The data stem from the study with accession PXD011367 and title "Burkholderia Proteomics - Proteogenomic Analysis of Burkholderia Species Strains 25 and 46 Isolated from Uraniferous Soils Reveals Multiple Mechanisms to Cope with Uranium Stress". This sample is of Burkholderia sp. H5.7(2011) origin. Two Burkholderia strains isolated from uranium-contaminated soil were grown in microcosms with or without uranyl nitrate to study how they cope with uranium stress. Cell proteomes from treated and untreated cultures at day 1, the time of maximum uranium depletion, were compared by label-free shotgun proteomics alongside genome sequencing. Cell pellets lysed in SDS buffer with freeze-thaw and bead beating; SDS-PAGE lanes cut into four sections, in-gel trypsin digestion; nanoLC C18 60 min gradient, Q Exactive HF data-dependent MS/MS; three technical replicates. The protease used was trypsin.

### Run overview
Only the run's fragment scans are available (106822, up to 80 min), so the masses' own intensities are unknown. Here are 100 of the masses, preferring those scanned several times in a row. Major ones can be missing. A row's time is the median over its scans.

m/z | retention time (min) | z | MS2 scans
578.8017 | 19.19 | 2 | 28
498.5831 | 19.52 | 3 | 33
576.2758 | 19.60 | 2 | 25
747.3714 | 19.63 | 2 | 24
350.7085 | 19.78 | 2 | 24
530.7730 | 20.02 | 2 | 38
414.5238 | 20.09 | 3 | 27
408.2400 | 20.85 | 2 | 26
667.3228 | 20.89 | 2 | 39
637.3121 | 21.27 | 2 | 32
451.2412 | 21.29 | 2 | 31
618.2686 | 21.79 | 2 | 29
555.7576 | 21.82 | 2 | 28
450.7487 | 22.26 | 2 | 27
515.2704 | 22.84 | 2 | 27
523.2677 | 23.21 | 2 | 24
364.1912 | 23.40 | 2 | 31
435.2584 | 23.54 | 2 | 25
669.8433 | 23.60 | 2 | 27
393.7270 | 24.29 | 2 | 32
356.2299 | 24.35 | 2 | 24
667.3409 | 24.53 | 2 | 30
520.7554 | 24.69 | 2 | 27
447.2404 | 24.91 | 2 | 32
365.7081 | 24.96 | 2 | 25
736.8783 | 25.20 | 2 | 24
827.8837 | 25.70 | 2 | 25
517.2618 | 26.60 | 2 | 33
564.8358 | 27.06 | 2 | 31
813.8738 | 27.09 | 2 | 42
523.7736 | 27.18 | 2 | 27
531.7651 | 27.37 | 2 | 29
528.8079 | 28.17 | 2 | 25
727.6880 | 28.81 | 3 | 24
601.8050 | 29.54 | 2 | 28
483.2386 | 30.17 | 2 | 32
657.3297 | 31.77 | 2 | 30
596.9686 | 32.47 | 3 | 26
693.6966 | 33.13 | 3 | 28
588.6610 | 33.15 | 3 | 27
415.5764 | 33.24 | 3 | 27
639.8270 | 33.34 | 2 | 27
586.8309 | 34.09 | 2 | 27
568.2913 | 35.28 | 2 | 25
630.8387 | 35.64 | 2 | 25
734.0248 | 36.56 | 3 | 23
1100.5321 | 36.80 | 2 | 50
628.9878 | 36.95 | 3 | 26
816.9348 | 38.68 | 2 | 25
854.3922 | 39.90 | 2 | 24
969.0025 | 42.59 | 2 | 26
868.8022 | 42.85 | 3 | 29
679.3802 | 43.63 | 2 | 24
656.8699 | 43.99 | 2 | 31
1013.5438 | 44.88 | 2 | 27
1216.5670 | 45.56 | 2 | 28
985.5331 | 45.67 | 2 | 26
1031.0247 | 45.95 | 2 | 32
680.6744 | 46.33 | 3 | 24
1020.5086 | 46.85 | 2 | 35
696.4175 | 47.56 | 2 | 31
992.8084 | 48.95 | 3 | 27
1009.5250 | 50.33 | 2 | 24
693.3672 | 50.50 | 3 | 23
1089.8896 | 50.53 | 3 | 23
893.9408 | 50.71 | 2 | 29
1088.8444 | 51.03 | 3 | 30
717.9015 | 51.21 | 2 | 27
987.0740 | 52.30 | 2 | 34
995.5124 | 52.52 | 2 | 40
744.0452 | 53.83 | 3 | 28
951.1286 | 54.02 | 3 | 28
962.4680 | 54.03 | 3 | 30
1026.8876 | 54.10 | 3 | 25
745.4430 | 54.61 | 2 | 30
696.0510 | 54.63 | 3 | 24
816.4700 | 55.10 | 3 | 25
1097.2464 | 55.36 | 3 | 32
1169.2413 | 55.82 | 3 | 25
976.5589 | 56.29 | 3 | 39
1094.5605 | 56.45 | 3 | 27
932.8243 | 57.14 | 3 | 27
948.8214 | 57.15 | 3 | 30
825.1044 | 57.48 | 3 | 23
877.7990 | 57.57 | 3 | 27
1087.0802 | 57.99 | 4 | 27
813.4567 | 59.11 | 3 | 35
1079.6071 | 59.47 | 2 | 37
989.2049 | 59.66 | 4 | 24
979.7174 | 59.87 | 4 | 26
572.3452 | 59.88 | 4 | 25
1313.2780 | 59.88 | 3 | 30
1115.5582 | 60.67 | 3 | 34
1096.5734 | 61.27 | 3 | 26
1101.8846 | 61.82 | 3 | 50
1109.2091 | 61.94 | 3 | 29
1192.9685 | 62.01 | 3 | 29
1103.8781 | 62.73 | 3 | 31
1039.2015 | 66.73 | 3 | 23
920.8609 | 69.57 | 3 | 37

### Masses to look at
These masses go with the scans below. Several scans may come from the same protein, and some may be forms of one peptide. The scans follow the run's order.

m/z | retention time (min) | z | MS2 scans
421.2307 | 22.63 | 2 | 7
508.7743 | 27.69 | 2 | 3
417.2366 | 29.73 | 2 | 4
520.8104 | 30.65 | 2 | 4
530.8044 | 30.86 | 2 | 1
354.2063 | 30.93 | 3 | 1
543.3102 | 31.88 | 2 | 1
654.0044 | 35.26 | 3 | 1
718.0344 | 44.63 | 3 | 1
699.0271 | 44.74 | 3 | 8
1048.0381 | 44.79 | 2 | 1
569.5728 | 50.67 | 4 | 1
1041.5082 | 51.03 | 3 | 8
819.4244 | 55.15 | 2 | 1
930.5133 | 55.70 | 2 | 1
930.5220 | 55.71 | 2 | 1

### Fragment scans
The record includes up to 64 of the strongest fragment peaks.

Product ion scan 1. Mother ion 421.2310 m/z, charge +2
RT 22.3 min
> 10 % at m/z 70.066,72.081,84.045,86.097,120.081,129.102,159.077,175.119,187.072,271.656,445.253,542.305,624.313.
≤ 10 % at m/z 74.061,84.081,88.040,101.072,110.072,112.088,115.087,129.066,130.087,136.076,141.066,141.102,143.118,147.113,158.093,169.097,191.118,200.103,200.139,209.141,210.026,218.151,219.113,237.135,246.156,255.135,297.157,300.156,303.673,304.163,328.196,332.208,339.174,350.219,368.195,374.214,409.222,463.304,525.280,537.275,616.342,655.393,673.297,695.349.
Proposed sequence: DALPAQAR
Posterior probability: 99%
Also possible: -
From: Uncharacterized protein (WJ68_12345, A0ABD4E1U7, Burkholderia ubonensis)
Peak annotations:
70.066,immonium P
84.045,immonium Q-NH3
86.097,immonium L/I
88.040,a1+
101.072,immonium Q
112.088,immonium R-NH3
141.102,PA-CO internal
158.093,y1-NH3+
159.077,a2+
169.097,PA internal
175.119,y1+
187.072,b2+
200.103,AQ internal
246.156,y2+
271.656,y5++
297.157,PAQ internal
300.156,b3+
328.196,y6++
368.195,PAQA internal
374.214,y3+
445.253,y4+
525.280,y5-NH3+
542.305,y5+
655.393,y6+

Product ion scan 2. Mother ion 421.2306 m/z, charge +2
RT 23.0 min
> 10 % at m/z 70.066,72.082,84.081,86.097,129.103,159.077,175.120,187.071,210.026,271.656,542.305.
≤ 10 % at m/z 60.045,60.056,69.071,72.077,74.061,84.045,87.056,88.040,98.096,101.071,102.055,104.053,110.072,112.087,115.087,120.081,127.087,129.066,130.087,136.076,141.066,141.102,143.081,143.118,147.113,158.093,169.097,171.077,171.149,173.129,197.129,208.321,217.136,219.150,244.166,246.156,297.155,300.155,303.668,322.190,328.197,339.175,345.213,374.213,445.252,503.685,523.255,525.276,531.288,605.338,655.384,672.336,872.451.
The same precursor as scan 1. Shared peaks include that scan's y1+, y2+, y3+, y4+, y5+, y5++, y6+ and y6++.
Proposed sequence: DALPAQAR
Posterior probability: 99%
Also possible: -
From: Uncharacterized protein (WJ68_12345, A0ABD4E1U7, Burkholderia ubonensis)
Peak annotations:
70.066,immonium P
84.045,immonium Q-NH3
86.097,immonium L/I
88.040,a1+
101.071,immonium Q
112.087,immonium R-NH3
141.102,PA-CO internal
158.093,y1-NH3+
159.077,a2+
169.097,PA internal
175.120,y1+
187.071,b2+
246.156,y2+
271.656,y5++
297.155,PAQ internal
300.155,b3+
328.197,y6++
374.213,y3+
445.252,y4+
525.276,y5-NH3+
542.305,y5+
655.384,y6+

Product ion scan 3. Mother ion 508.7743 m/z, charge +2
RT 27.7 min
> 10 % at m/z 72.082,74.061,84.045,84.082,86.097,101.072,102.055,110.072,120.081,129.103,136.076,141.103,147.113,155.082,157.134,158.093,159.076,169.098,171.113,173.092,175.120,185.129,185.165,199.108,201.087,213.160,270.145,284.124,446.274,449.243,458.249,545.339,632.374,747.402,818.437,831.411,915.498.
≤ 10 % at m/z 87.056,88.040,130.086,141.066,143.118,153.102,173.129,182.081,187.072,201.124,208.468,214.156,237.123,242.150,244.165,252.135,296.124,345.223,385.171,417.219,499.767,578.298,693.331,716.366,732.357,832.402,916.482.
Proposed sequence: TPADSVTGIR
Posterior probability: 99%
Also possible: -
From: a variant or close relative of SAM-dependent methyltransferase (BGV66_10290, A0ABD6Q6D8, Burkholderia ubonensis)
Peak annotations:
72.082,immonium V
74.061,a1+
86.097,immonium L/I
88.040,immonium D
141.066,TG-H2O internal
141.103,PA-CO internal
158.093,y1-NH3+
159.076,TG internal
169.098,PA internal
171.113,a2+
173.129,VT-CO internal
175.120,y1+
187.072,AD internal
199.108,b2+
201.124,VT internal
242.150,a3+
252.135,b3-H2O+
270.145,b3+
284.124,PAD internal
345.223,y3+
385.171,b4+
446.274,y4+
449.243,y9-H2O++
458.249,y9++
499.767,p-H2O++
545.339,y5+
632.374,y6+
747.402,y7+
818.437,y8+
915.498,y9+

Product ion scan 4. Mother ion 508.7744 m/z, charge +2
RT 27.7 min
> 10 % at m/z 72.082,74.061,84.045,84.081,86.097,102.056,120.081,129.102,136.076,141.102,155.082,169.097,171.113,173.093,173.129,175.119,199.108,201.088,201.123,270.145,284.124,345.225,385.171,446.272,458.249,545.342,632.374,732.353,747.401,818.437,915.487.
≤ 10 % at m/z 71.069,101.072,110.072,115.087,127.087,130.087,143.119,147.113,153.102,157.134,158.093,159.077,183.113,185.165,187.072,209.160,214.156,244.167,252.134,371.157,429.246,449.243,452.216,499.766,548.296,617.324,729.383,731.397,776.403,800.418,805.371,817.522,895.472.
The same precursor as scan 3 and at about the same time. Shared peaks include that scan's y3+, y4+, y5+, y6+, y7+, y8+, y9+ and y9++.
Proposed sequence: TPADSVTGIR
Posterior probability: 99%
Also possible: -
From: a variant or close relative of SAM-dependent methyltransferase (BGV66_10290, A0ABD6Q6D8, Burkholderia ubonensis)
Peak annotations:
72.082,immonium V
74.061,a1+
86.097,immonium L/I
141.102,PA-CO internal
158.093,y1-NH3+
159.077,TG internal
169.097,PA internal
171.113,a2+
173.129,VT-CO internal
175.119,y1+
183.113,VT-H2O internal
187.072,AD internal
199.108,b2+
201.123,VT internal
252.134,b3-H2O+
270.145,b3+
284.124,PAD internal
345.225,y3+
371.157,PADS internal
385.171,b4+
429.246,y4-NH3+
446.272,y4+
449.243,y9-H2O++
458.249,y9++
499.766,p-H2O++
545.342,y5+
632.374,y6+
729.383,y7-H2O+
747.401,y7+
818.437,y8+
915.487,y9+

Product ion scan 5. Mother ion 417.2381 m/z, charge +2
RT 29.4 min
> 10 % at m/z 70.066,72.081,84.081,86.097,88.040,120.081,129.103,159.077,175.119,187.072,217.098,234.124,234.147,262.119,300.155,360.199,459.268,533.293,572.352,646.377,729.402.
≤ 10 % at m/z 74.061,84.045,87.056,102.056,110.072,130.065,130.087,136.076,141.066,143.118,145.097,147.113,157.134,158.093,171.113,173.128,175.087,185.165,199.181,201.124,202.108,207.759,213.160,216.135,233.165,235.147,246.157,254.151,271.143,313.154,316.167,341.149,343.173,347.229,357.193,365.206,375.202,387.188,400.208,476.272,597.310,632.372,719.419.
Proposed sequence: NFLVNAR
Posterior probability: 99%
Also possible: -
From: Uncharacterized protein (WJ68_12345, A0ABD4E1U7, Burkholderia ubonensis)
Peak annotations:
72.081,immonium V
86.097,immonium L/I
87.056,a1+
120.081,immonium F
158.093,y1-NH3+
175.119,y1+
185.165,LV-CO internal
213.160,LV internal
234.124,a2+
246.157,y2+
262.119,b2+
343.173,y3-NH3+
357.193,b3-H2O+
360.199,y3+
375.202,b3+
459.268,y4+
572.352,y5+
719.419,y6+

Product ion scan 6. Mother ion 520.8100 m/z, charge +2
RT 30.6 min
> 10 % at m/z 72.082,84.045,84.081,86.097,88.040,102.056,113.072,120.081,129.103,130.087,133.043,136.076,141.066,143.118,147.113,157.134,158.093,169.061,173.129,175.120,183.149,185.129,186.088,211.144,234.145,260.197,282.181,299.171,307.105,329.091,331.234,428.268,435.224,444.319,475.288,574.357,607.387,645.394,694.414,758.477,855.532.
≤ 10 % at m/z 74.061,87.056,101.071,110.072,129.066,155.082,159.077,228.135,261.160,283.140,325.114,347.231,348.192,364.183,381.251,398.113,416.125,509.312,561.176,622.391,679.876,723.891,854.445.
Proposed sequence: ANPVASAVAIK
Posterior probability: 75%
Also possible: -
From: Amidohydrolase (E3D37_35425, A0AAX2RFY1, Burkholderia cepacia), if the peptide is right
Peak annotations:
72.082,immonium V
84.081,immonium K-NH3
86.097,immonium L/I
87.056,immonium N
129.103,y1-H2O+
130.087,y1-NH3+
141.066,AS-H2O internal
147.113,y1+
157.134,AI-CO internal
158.093,a2+
159.077,AS internal
169.061,b2-NH3+
185.129,AI internal
186.088,b2+
260.197,y2+
283.140,b3+
331.234,y3+
428.268,y9++
758.477,y8+
855.532,y9+

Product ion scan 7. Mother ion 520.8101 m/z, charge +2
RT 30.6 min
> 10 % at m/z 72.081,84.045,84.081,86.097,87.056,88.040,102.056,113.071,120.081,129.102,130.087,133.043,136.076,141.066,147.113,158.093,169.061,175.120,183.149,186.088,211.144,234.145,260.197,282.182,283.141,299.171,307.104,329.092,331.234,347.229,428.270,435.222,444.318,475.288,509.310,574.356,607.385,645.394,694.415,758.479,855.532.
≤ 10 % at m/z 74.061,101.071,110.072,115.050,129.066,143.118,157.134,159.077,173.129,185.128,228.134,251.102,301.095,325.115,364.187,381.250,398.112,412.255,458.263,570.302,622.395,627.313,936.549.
Proposed sequence: ANPVASAVAIK
Posterior probability: 75%
Also possible: -
From: Amidohydrolase (E3D37_35425, A0AAX2RFY1, Burkholderia cepacia), if the peptide is right
Peak annotations:
72.081,immonium V
84.081,immonium K-NH3
86.097,immonium L/I
87.056,immonium N
129.102,y1-H2O+
130.087,y1-NH3+
147.113,y1+
158.093,a2+
169.061,b2-NH3+
186.088,b2+
260.197,y2+
283.141,b3+
331.234,y3+
428.270,y9++
758.479,y8+
855.532,y9+

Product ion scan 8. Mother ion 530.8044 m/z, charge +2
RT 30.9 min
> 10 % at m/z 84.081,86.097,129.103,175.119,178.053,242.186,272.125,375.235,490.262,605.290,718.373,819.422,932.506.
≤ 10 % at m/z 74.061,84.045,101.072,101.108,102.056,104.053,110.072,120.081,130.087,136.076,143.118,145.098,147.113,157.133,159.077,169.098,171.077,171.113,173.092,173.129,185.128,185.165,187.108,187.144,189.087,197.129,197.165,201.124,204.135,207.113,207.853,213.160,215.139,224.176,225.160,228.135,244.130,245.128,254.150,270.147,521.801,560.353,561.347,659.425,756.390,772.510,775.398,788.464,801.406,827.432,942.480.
Proposed sequence: KLTLDDLSR
Posterior probability: 99%
Also possible: -
From: DNA-binding protein (C5615_16385, A0A2S8IRT2, Burkholderia cepacia)
Peak annotations:
74.061,immonium T
84.081,immonium K-NH3
86.097,immonium L/I
101.108,a1+
175.119,y1+
224.176,b2-H2O+
225.160,b2-NH3+
242.186,b2+
245.128,y2-NH3+
375.235,y3+
490.262,y4+
521.801,p-H2O++
605.290,y5+
718.373,y6+
801.406,y7-H2O+
819.422,y7+
932.506,y8+

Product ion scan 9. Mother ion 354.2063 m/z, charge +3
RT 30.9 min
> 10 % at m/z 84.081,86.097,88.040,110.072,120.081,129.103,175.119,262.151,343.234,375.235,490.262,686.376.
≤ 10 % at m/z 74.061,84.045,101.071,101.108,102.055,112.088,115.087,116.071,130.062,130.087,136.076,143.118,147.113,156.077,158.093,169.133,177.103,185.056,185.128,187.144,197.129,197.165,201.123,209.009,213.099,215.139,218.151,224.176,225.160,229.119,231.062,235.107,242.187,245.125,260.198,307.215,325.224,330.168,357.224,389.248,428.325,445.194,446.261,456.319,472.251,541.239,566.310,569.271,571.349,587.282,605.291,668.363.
The same neutral mass as scan 8, in a different charge state and at about the same time. Recurring here: scan 8's b2+, y1+, y3+, y4+ and y5+.
Proposed sequence: KLTLDDLSR
Posterior probability: 99%
Also possible: -
From: DNA-binding protein (C5615_16385, A0A2S8IRT2, Burkholderia cepacia)
Peak annotations:
74.061,immonium T
84.081,immonium K-NH3
86.097,immonium L/I
88.040,immonium D
101.108,a1+
112.088,immonium R-NH3
158.093,y1-NH3+
175.119,y1+
187.144,LT-CO internal
197.129,LT-H2O internal
201.123,LS internal
215.139,LT internal
224.176,b2-H2O+
225.160,b2-NH3+
229.119,LD internal
231.062,DD internal
242.187,b2+
245.125,y2-NH3+
262.151,y2+
325.224,b3-H2O+
330.168,TLD internal
343.234,b3+
357.224,y3-H2O+
375.235,y3+
428.325,a4+
445.194,TLDD internal
456.319,b4+
472.251,y4-H2O+
490.262,y4+
571.349,b5+
587.282,y5-H2O+
605.291,y5+
668.363,b6-H2O+
686.376,b6+

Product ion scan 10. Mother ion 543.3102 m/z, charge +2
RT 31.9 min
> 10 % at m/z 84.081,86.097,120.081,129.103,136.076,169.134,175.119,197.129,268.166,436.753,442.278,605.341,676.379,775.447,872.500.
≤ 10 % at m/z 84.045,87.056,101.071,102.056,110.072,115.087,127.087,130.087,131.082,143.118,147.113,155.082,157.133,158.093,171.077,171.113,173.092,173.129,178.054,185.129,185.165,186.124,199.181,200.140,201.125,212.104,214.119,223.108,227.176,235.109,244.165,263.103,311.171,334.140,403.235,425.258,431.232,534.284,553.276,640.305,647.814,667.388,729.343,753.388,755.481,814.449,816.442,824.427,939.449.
Proposed sequence: GGVPVAYPVAR
Posterior probability: 98%
Also possible: -
From: Phosphoribosyl transferase (CO711_14990, A0ABM6NW28, Burkholderia cepacia)
Peak annotations:
87.056,a2+
136.076,immonium Y
143.118,VA-CO internal
158.093,y1-NH3+
169.134,VP-CO internal
171.113,VA internal
175.119,y1+
186.124,a3+
197.129,VP internal
214.119,b3+
235.109,AY internal
268.166,PVA internal
311.171,b4+
431.232,PVAY internal
436.753,y8++
442.278,y4+
605.341,y5+
676.379,y6+
775.447,y7+
872.500,y8+

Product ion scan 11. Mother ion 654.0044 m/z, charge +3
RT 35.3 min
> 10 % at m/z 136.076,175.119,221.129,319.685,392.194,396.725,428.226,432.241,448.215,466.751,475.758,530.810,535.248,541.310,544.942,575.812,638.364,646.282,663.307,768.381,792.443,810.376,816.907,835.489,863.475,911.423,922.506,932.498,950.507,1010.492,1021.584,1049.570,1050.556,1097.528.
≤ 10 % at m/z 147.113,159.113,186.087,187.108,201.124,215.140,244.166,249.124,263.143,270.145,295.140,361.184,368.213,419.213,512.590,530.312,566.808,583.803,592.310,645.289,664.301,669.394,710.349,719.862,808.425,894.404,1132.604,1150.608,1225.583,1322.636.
Proposed sequence: GRVDLPPGASVTFQSSADR
Posterior probability: 99%
Also possible: -
From: Uncharacterized protein (WJ68_12345, A0ABD4E1U7, Burkholderia ubonensis)
Peak annotations:
159.113,SV-CO internal
175.119,y1+
187.108,SV internal
201.124,VT internal
221.129,TF-CO internal
249.124,TF internal
319.685,b6++
361.184,y3+
368.213,b7++
396.725,b8++
428.226,b4+
432.241,b9++
448.215,y4+
466.751,b10-H2O++
475.758,b10++
535.248,y5+
541.310,b5+
566.808,b12-H2O++
575.812,b12++
638.364,b6+
646.282,y6-NH3+
663.307,y6+
710.349,y14++
792.443,b8+
810.376,y7+
863.475,b9+
894.404,y8-NH3+
911.423,y8+
922.506,a10+
932.498,b10-H2O+
950.507,b10+
1010.492,y9+
1021.584,a11+
1049.570,b11+
1097.528,y10+
1132.604,b12-H2O+
1225.583,y12+
1322.636,y13+

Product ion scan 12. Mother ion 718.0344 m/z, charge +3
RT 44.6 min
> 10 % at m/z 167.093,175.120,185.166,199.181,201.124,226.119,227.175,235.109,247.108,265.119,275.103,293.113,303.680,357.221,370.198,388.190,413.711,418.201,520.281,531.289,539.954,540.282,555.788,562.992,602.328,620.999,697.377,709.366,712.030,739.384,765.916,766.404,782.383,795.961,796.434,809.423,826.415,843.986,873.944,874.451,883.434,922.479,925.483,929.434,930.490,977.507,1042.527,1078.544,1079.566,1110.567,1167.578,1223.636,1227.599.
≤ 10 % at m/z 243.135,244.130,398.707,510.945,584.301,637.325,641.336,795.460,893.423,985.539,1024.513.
Proposed sequence: EYLESH[+57.0215]LIANVSHALNER
Posterior probability: 65%
Also possible: -
From: Uncharacterized protein (WJ68_12345, A0ABD4E1U7, Burkholderia ubonensis), if the peptide is right
Peak annotations:
175.120,y1+
199.181,LI-CO internal
227.175,LI internal
243.135,LE internal
265.119,a2+
275.103,b2-H2O+
293.113,b2+
370.198,y6++
388.190,b3-H2O+
413.711,y7++
418.201,y3+
531.289,y4+
555.788,y10++
602.328,y5+
712.030,p-H2O+++
739.384,y6+
765.916,y13++
809.423,y14++
826.415,y7+
873.944,y15++
874.451,y15++ iso1
925.483,y8+
929.434,b7+
930.490,y16++
1024.513,b8-H2O+
1042.527,b8+
1110.567,y10+
1223.636,y11+
1227.599,b10+

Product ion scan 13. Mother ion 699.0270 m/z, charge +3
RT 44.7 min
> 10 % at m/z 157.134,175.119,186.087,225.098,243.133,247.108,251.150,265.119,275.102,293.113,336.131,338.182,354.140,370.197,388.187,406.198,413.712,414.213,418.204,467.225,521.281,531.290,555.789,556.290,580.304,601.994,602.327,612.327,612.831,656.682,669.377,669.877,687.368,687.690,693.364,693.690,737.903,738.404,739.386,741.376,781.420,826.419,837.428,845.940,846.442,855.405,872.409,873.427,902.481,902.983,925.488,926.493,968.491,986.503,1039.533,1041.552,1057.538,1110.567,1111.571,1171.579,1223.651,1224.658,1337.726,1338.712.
Proposed sequence: EYLESHLIANVSHALNER
Posterior probability: 99%
Also possible: -
From: Uncharacterized protein (WJ68_12345, A0ABD4E1U7, Burkholderia ubonensis)
Peak annotations:
175.119,y1+
186.087,AN internal
225.098,SH internal
243.133,LE internal
251.150,HL internal
265.119,a2+
275.102,b2-H2O+
293.113,b2+
336.131,ESH-H2O internal
338.182,SHL internal
354.140,ESH internal
370.197,y6++
388.187,b3-H2O+
406.198,b3+
413.712,y7++
418.204,y3+
467.225,LESH internal
531.290,y4+
555.789,y10++
556.290,y10++ iso1
602.327,y5+
612.327,y11++
739.386,y6+
826.419,y7+
872.409,b7+
925.488,y8+
926.493,y8+ iso1
1039.533,y9+
1110.567,y10+
1223.651,y11+

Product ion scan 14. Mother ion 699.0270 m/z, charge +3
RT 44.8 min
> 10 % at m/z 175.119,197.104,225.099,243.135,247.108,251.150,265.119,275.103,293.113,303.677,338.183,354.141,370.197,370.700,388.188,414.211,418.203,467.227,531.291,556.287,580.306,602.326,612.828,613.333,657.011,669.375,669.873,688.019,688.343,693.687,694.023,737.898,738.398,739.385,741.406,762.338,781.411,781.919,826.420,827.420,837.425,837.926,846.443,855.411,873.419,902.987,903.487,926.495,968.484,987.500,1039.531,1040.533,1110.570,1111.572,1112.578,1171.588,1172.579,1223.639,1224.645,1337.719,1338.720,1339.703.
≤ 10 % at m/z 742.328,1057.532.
The same precursor as scan 13 and at about the same time. Shared peaks include that scan's y3+, y4+, y5+, y6+, y6++, y7+, y9+ and y10+.
Proposed sequence: EYLESHLIANVSHALNER
Posterior probability: 99%
Also possible: -
From: Uncharacterized protein (WJ68_12345, A0ABD4E1U7, Burkholderia ubonensis)
Peak annotations:
175.119,y1+
265.119,a2+
275.103,b2-H2O+
293.113,b2+
338.183,SHL internal
354.141,ESH internal
370.197,y6++
388.188,b3-H2O+
418.203,y3+
467.227,LESH internal
531.291,y4+
602.326,y5+
739.385,y6+
826.420,y7+
1039.531,y9+
1040.533,y9+ iso1
1110.570,y10+

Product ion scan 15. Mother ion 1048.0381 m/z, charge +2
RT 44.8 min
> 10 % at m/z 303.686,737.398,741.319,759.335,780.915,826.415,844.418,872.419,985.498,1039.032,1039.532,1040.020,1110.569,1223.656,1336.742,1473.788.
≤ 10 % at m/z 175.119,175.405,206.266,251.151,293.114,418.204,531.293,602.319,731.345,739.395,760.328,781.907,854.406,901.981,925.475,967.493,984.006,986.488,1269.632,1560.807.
The same neutral mass as scan 13, at another charge and at about the same time. Recurring here: that scan's y4+, y5+, y6+, y7+, y8+, y9+, y10+ and y11+.
Proposed sequence: EYLESHLIANVSHALNER
Posterior probability: 99%
Also possible: -
From: Uncharacterized protein (WJ68_12345, A0ABD4E1U7, Burkholderia ubonensis)
Peak annotations:
175.119,y1+
251.151,HL internal
293.114,b2+
418.204,y3+
531.293,y4+
602.319,y5+
737.398,y13++
739.395,y6+
741.319,b6-H2O+
759.335,b6+
780.915,y14++
826.415,y7+
844.418,a7+
854.406,b7-H2O+
872.419,b7+
901.981,y16++
925.475,y8+
967.493,b8-H2O+
985.498,b8+
1039.032,p-H2O++
1039.532,y9+
1110.569,y10+
1223.656,y11+
1269.632,b11+
1336.742,y12+
1473.788,y13+
1560.807,y14+

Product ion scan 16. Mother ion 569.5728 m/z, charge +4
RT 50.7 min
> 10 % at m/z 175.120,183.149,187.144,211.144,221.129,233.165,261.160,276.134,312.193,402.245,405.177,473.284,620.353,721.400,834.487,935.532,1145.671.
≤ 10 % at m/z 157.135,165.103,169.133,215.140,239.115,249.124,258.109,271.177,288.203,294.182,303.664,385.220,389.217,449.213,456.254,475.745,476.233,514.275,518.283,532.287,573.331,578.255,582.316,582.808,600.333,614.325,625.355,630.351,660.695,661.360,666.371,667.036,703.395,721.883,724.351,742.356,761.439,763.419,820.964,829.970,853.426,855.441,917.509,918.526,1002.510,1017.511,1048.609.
Proposed sequence: LFQEVHTFKPITLTFANLR
Posterior probability: 99%
Also possible: -
From: Uncharacterized protein (WJ68_12345, A0ABD4E1U7, Burkholderia ubonensis)
Peak annotations:
175.120,y1+
183.149,PI-CO internal
187.144,IT-CO internal
211.144,PI internal
215.140,IT internal
221.129,TF-CO internal
233.165,a2+
239.115,HT internal
249.124,TF internal
258.109,QE internal
261.160,b2+
271.177,y2-NH3+
276.134,FQ internal
288.203,y2+
294.182,PIT-H2O internal
312.193,PIT internal
385.220,y3-NH3+
389.217,b3+
402.245,y3+
405.177,FQE internal
456.254,y4-NH3+
473.284,y4+
514.275,HTFK internal
573.331,y10++
614.325,b10++
620.353,y5+
625.355,b16+++
703.395,y6-H2O+
721.400,y6+
761.439,y13++
820.964,y14-H2O++
829.970,y14++
834.487,y7+
855.441,b7+
917.509,y8-H2O+
935.532,y8+
1002.510,b8+
1048.609,y9+
1145.671,y10+

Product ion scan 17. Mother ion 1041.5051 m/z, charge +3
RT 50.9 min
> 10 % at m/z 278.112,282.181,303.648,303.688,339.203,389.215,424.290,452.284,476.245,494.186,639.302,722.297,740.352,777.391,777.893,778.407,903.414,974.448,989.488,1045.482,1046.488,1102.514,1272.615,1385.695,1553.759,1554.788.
Proposed sequence: no peptide assigned

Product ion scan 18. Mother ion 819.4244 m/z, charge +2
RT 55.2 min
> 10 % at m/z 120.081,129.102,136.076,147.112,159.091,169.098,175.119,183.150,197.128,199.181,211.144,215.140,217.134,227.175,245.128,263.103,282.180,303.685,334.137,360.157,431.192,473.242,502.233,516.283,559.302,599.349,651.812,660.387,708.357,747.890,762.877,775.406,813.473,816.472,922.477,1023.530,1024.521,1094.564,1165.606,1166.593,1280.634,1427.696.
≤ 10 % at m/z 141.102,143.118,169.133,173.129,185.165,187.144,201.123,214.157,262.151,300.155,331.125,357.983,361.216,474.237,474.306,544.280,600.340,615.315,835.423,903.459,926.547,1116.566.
Proposed sequence: unassigned

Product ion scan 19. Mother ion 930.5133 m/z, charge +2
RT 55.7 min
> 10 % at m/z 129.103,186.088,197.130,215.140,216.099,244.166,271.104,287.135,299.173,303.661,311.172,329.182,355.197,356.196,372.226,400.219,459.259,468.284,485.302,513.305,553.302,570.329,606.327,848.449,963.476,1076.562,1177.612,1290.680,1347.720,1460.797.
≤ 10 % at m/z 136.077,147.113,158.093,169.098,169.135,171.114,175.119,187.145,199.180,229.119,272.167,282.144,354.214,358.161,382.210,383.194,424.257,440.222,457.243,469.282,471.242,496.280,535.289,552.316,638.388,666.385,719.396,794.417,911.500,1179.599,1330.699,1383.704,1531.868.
Proposed sequence: LTNALGITLDELFSQPK
Posterior probability: 99%
Also possible: -
From: DNA-binding protein (C5615_16385, A0A2S8IRT2, Burkholderia cepacia)
Peak annotations:
129.103,y1-H2O+
147.113,y1+
158.093,NA-CO internal
171.114,LG internal
186.088,NA internal
187.145,a2+
197.130,b2-H2O+
215.140,b2+
216.099,TN internal
229.119,LD internal
244.166,y2+
287.135,TNA internal
299.173,NAL internal
311.172,b3-H2O+
329.182,b3+
354.214,y3-H2O+
355.197,y3-NH3+
356.196,NALG internal
358.161,LDE internal
372.226,y3+
382.210,b4-H2O+
383.194,b4-NH3+
400.219,b4+
459.259,y4+
471.242,LDEL internal
496.280,b5-NH3+
513.305,b5+
552.316,b6-H2O+
553.302,b6-NH3+
570.329,b6+
606.327,y5+
666.385,b7-NH3+
848.449,y7+
963.476,y8+
1076.562,y9+
1177.612,y10+
1290.680,y11+
1330.699,y12-NH3+
1347.720,y12+
1460.797,y13+

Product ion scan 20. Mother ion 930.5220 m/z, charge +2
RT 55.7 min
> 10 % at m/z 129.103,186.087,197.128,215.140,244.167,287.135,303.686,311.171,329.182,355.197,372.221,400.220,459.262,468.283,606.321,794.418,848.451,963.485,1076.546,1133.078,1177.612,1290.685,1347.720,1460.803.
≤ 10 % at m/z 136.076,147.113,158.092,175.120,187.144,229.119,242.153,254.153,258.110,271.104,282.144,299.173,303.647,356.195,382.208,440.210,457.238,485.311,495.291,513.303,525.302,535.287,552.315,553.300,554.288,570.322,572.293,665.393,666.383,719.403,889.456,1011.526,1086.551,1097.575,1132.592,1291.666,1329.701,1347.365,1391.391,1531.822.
The same precursor as scan 19 and at about the same time. Recurring here: that scan's y5+, y7+, y8+, y9+, y10+, y11+, y12+ and y13+.
Proposed sequence: LTNALGITLDELFSQPK
Posterior probability: 90%
Also possible: -
From: DNA-binding protein (C5615_16385, A0A2S8IRT2, Burkholderia cepacia)
Peak annotations:
129.103,y1-H2O+
147.113,y1+
158.092,NA-CO internal
186.087,NA internal
187.144,a2+
197.128,b2-H2O+
215.140,b2+
229.119,LD internal
244.167,y2+
287.135,TNA internal
299.173,NAL internal
311.171,b3-H2O+
329.182,b3+
355.197,y3-NH3+
356.195,NALG internal
372.221,y3+
382.208,b4-H2O+
400.220,b4+
459.262,y4+
485.311,a5+
495.291,b5-H2O+
513.303,b5+
552.315,b6-H2O+
553.300,b6-NH3+
570.322,b6+
606.321,y5+
665.393,b7-H2O+
666.383,b7-NH3+
719.403,y6+
848.451,y7+
963.485,y8+
1076.546,y9+
1177.612,y10+
1290.685,y11+
1329.701,y12-H2O+
1347.720,y12+
1460.803,y13+
1531.822,y14+

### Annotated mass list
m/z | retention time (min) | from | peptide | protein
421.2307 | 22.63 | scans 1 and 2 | DALPAQAR | Uncharacterized protein (A0ABD4E1U7)
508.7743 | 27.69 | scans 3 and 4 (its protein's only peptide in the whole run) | TPADSVTGIR | a variant or close relative of SAM-dependent methyltransferase (A0ABD6Q6D8) (rests on one peptide)
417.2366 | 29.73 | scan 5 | NFLVNAR | Uncharacterized protein (A0ABD4E1U7)
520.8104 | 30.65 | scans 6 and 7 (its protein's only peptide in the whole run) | ANPVASAVAIK (uncertain) | Amidohydrolase (A0AAX2RFY1), if the peptide is right (rests on one peptide)
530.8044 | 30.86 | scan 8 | KLTLDDLSR | DNA-binding protein (A0A2S8IRT2)
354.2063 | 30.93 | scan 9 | KLTLDDLSR | DNA-binding protein (A0A2S8IRT2)
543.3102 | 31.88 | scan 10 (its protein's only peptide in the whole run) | GGVPVAYPVAR | Phosphoribosyl transferase (A0ABM6NW28) (rests on one peptide)
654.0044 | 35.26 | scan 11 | GRVDLPPGASVTFQSSADR | Uncharacterized protein (A0ABD4E1U7)
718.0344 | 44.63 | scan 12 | EYLESH[+57.0215]LIANVSHALNER (uncertain) | Uncharacterized protein (A0ABD4E1U7), if the peptide is right
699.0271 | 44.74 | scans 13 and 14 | EYLESHLIANVSHALNER | Uncharacterized protein (A0ABD4E1U7)
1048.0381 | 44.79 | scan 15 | EYLESHLIANVSHALNER | Uncharacterized protein (A0ABD4E1U7)
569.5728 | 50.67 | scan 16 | LFQEVHTFKPITLTFANLR | Uncharacterized protein (A0ABD4E1U7)
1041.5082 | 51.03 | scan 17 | unknown | -
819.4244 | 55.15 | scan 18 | unknown | -
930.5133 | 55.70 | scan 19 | LTNALGITLDELFSQPK | DNA-binding protein (A0A2S8IRT2)
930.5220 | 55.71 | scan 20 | LTNALGITLDELFSQPK | DNA-binding protein (A0A2S8IRT2)

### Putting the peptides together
- Scans 1, 2, 5, 11, 13, 14, 15 and 16: 5 peptides of Uncharacterized protein (WJ68_12345, A0ABD4E1U7, Burkholderia ubonensis). These scans cover residues 49-93, 136-142 and 170-188 of its 202 residues. Scan 12 may belong here too.
- Scans 8, 9, 19 and 20: 2 peptides of DNA-binding protein (C5615_16385, A0A2S8IRT2, Burkholderia cepacia). These scans cover residues 38-46 and 73-89 of its 203 residues.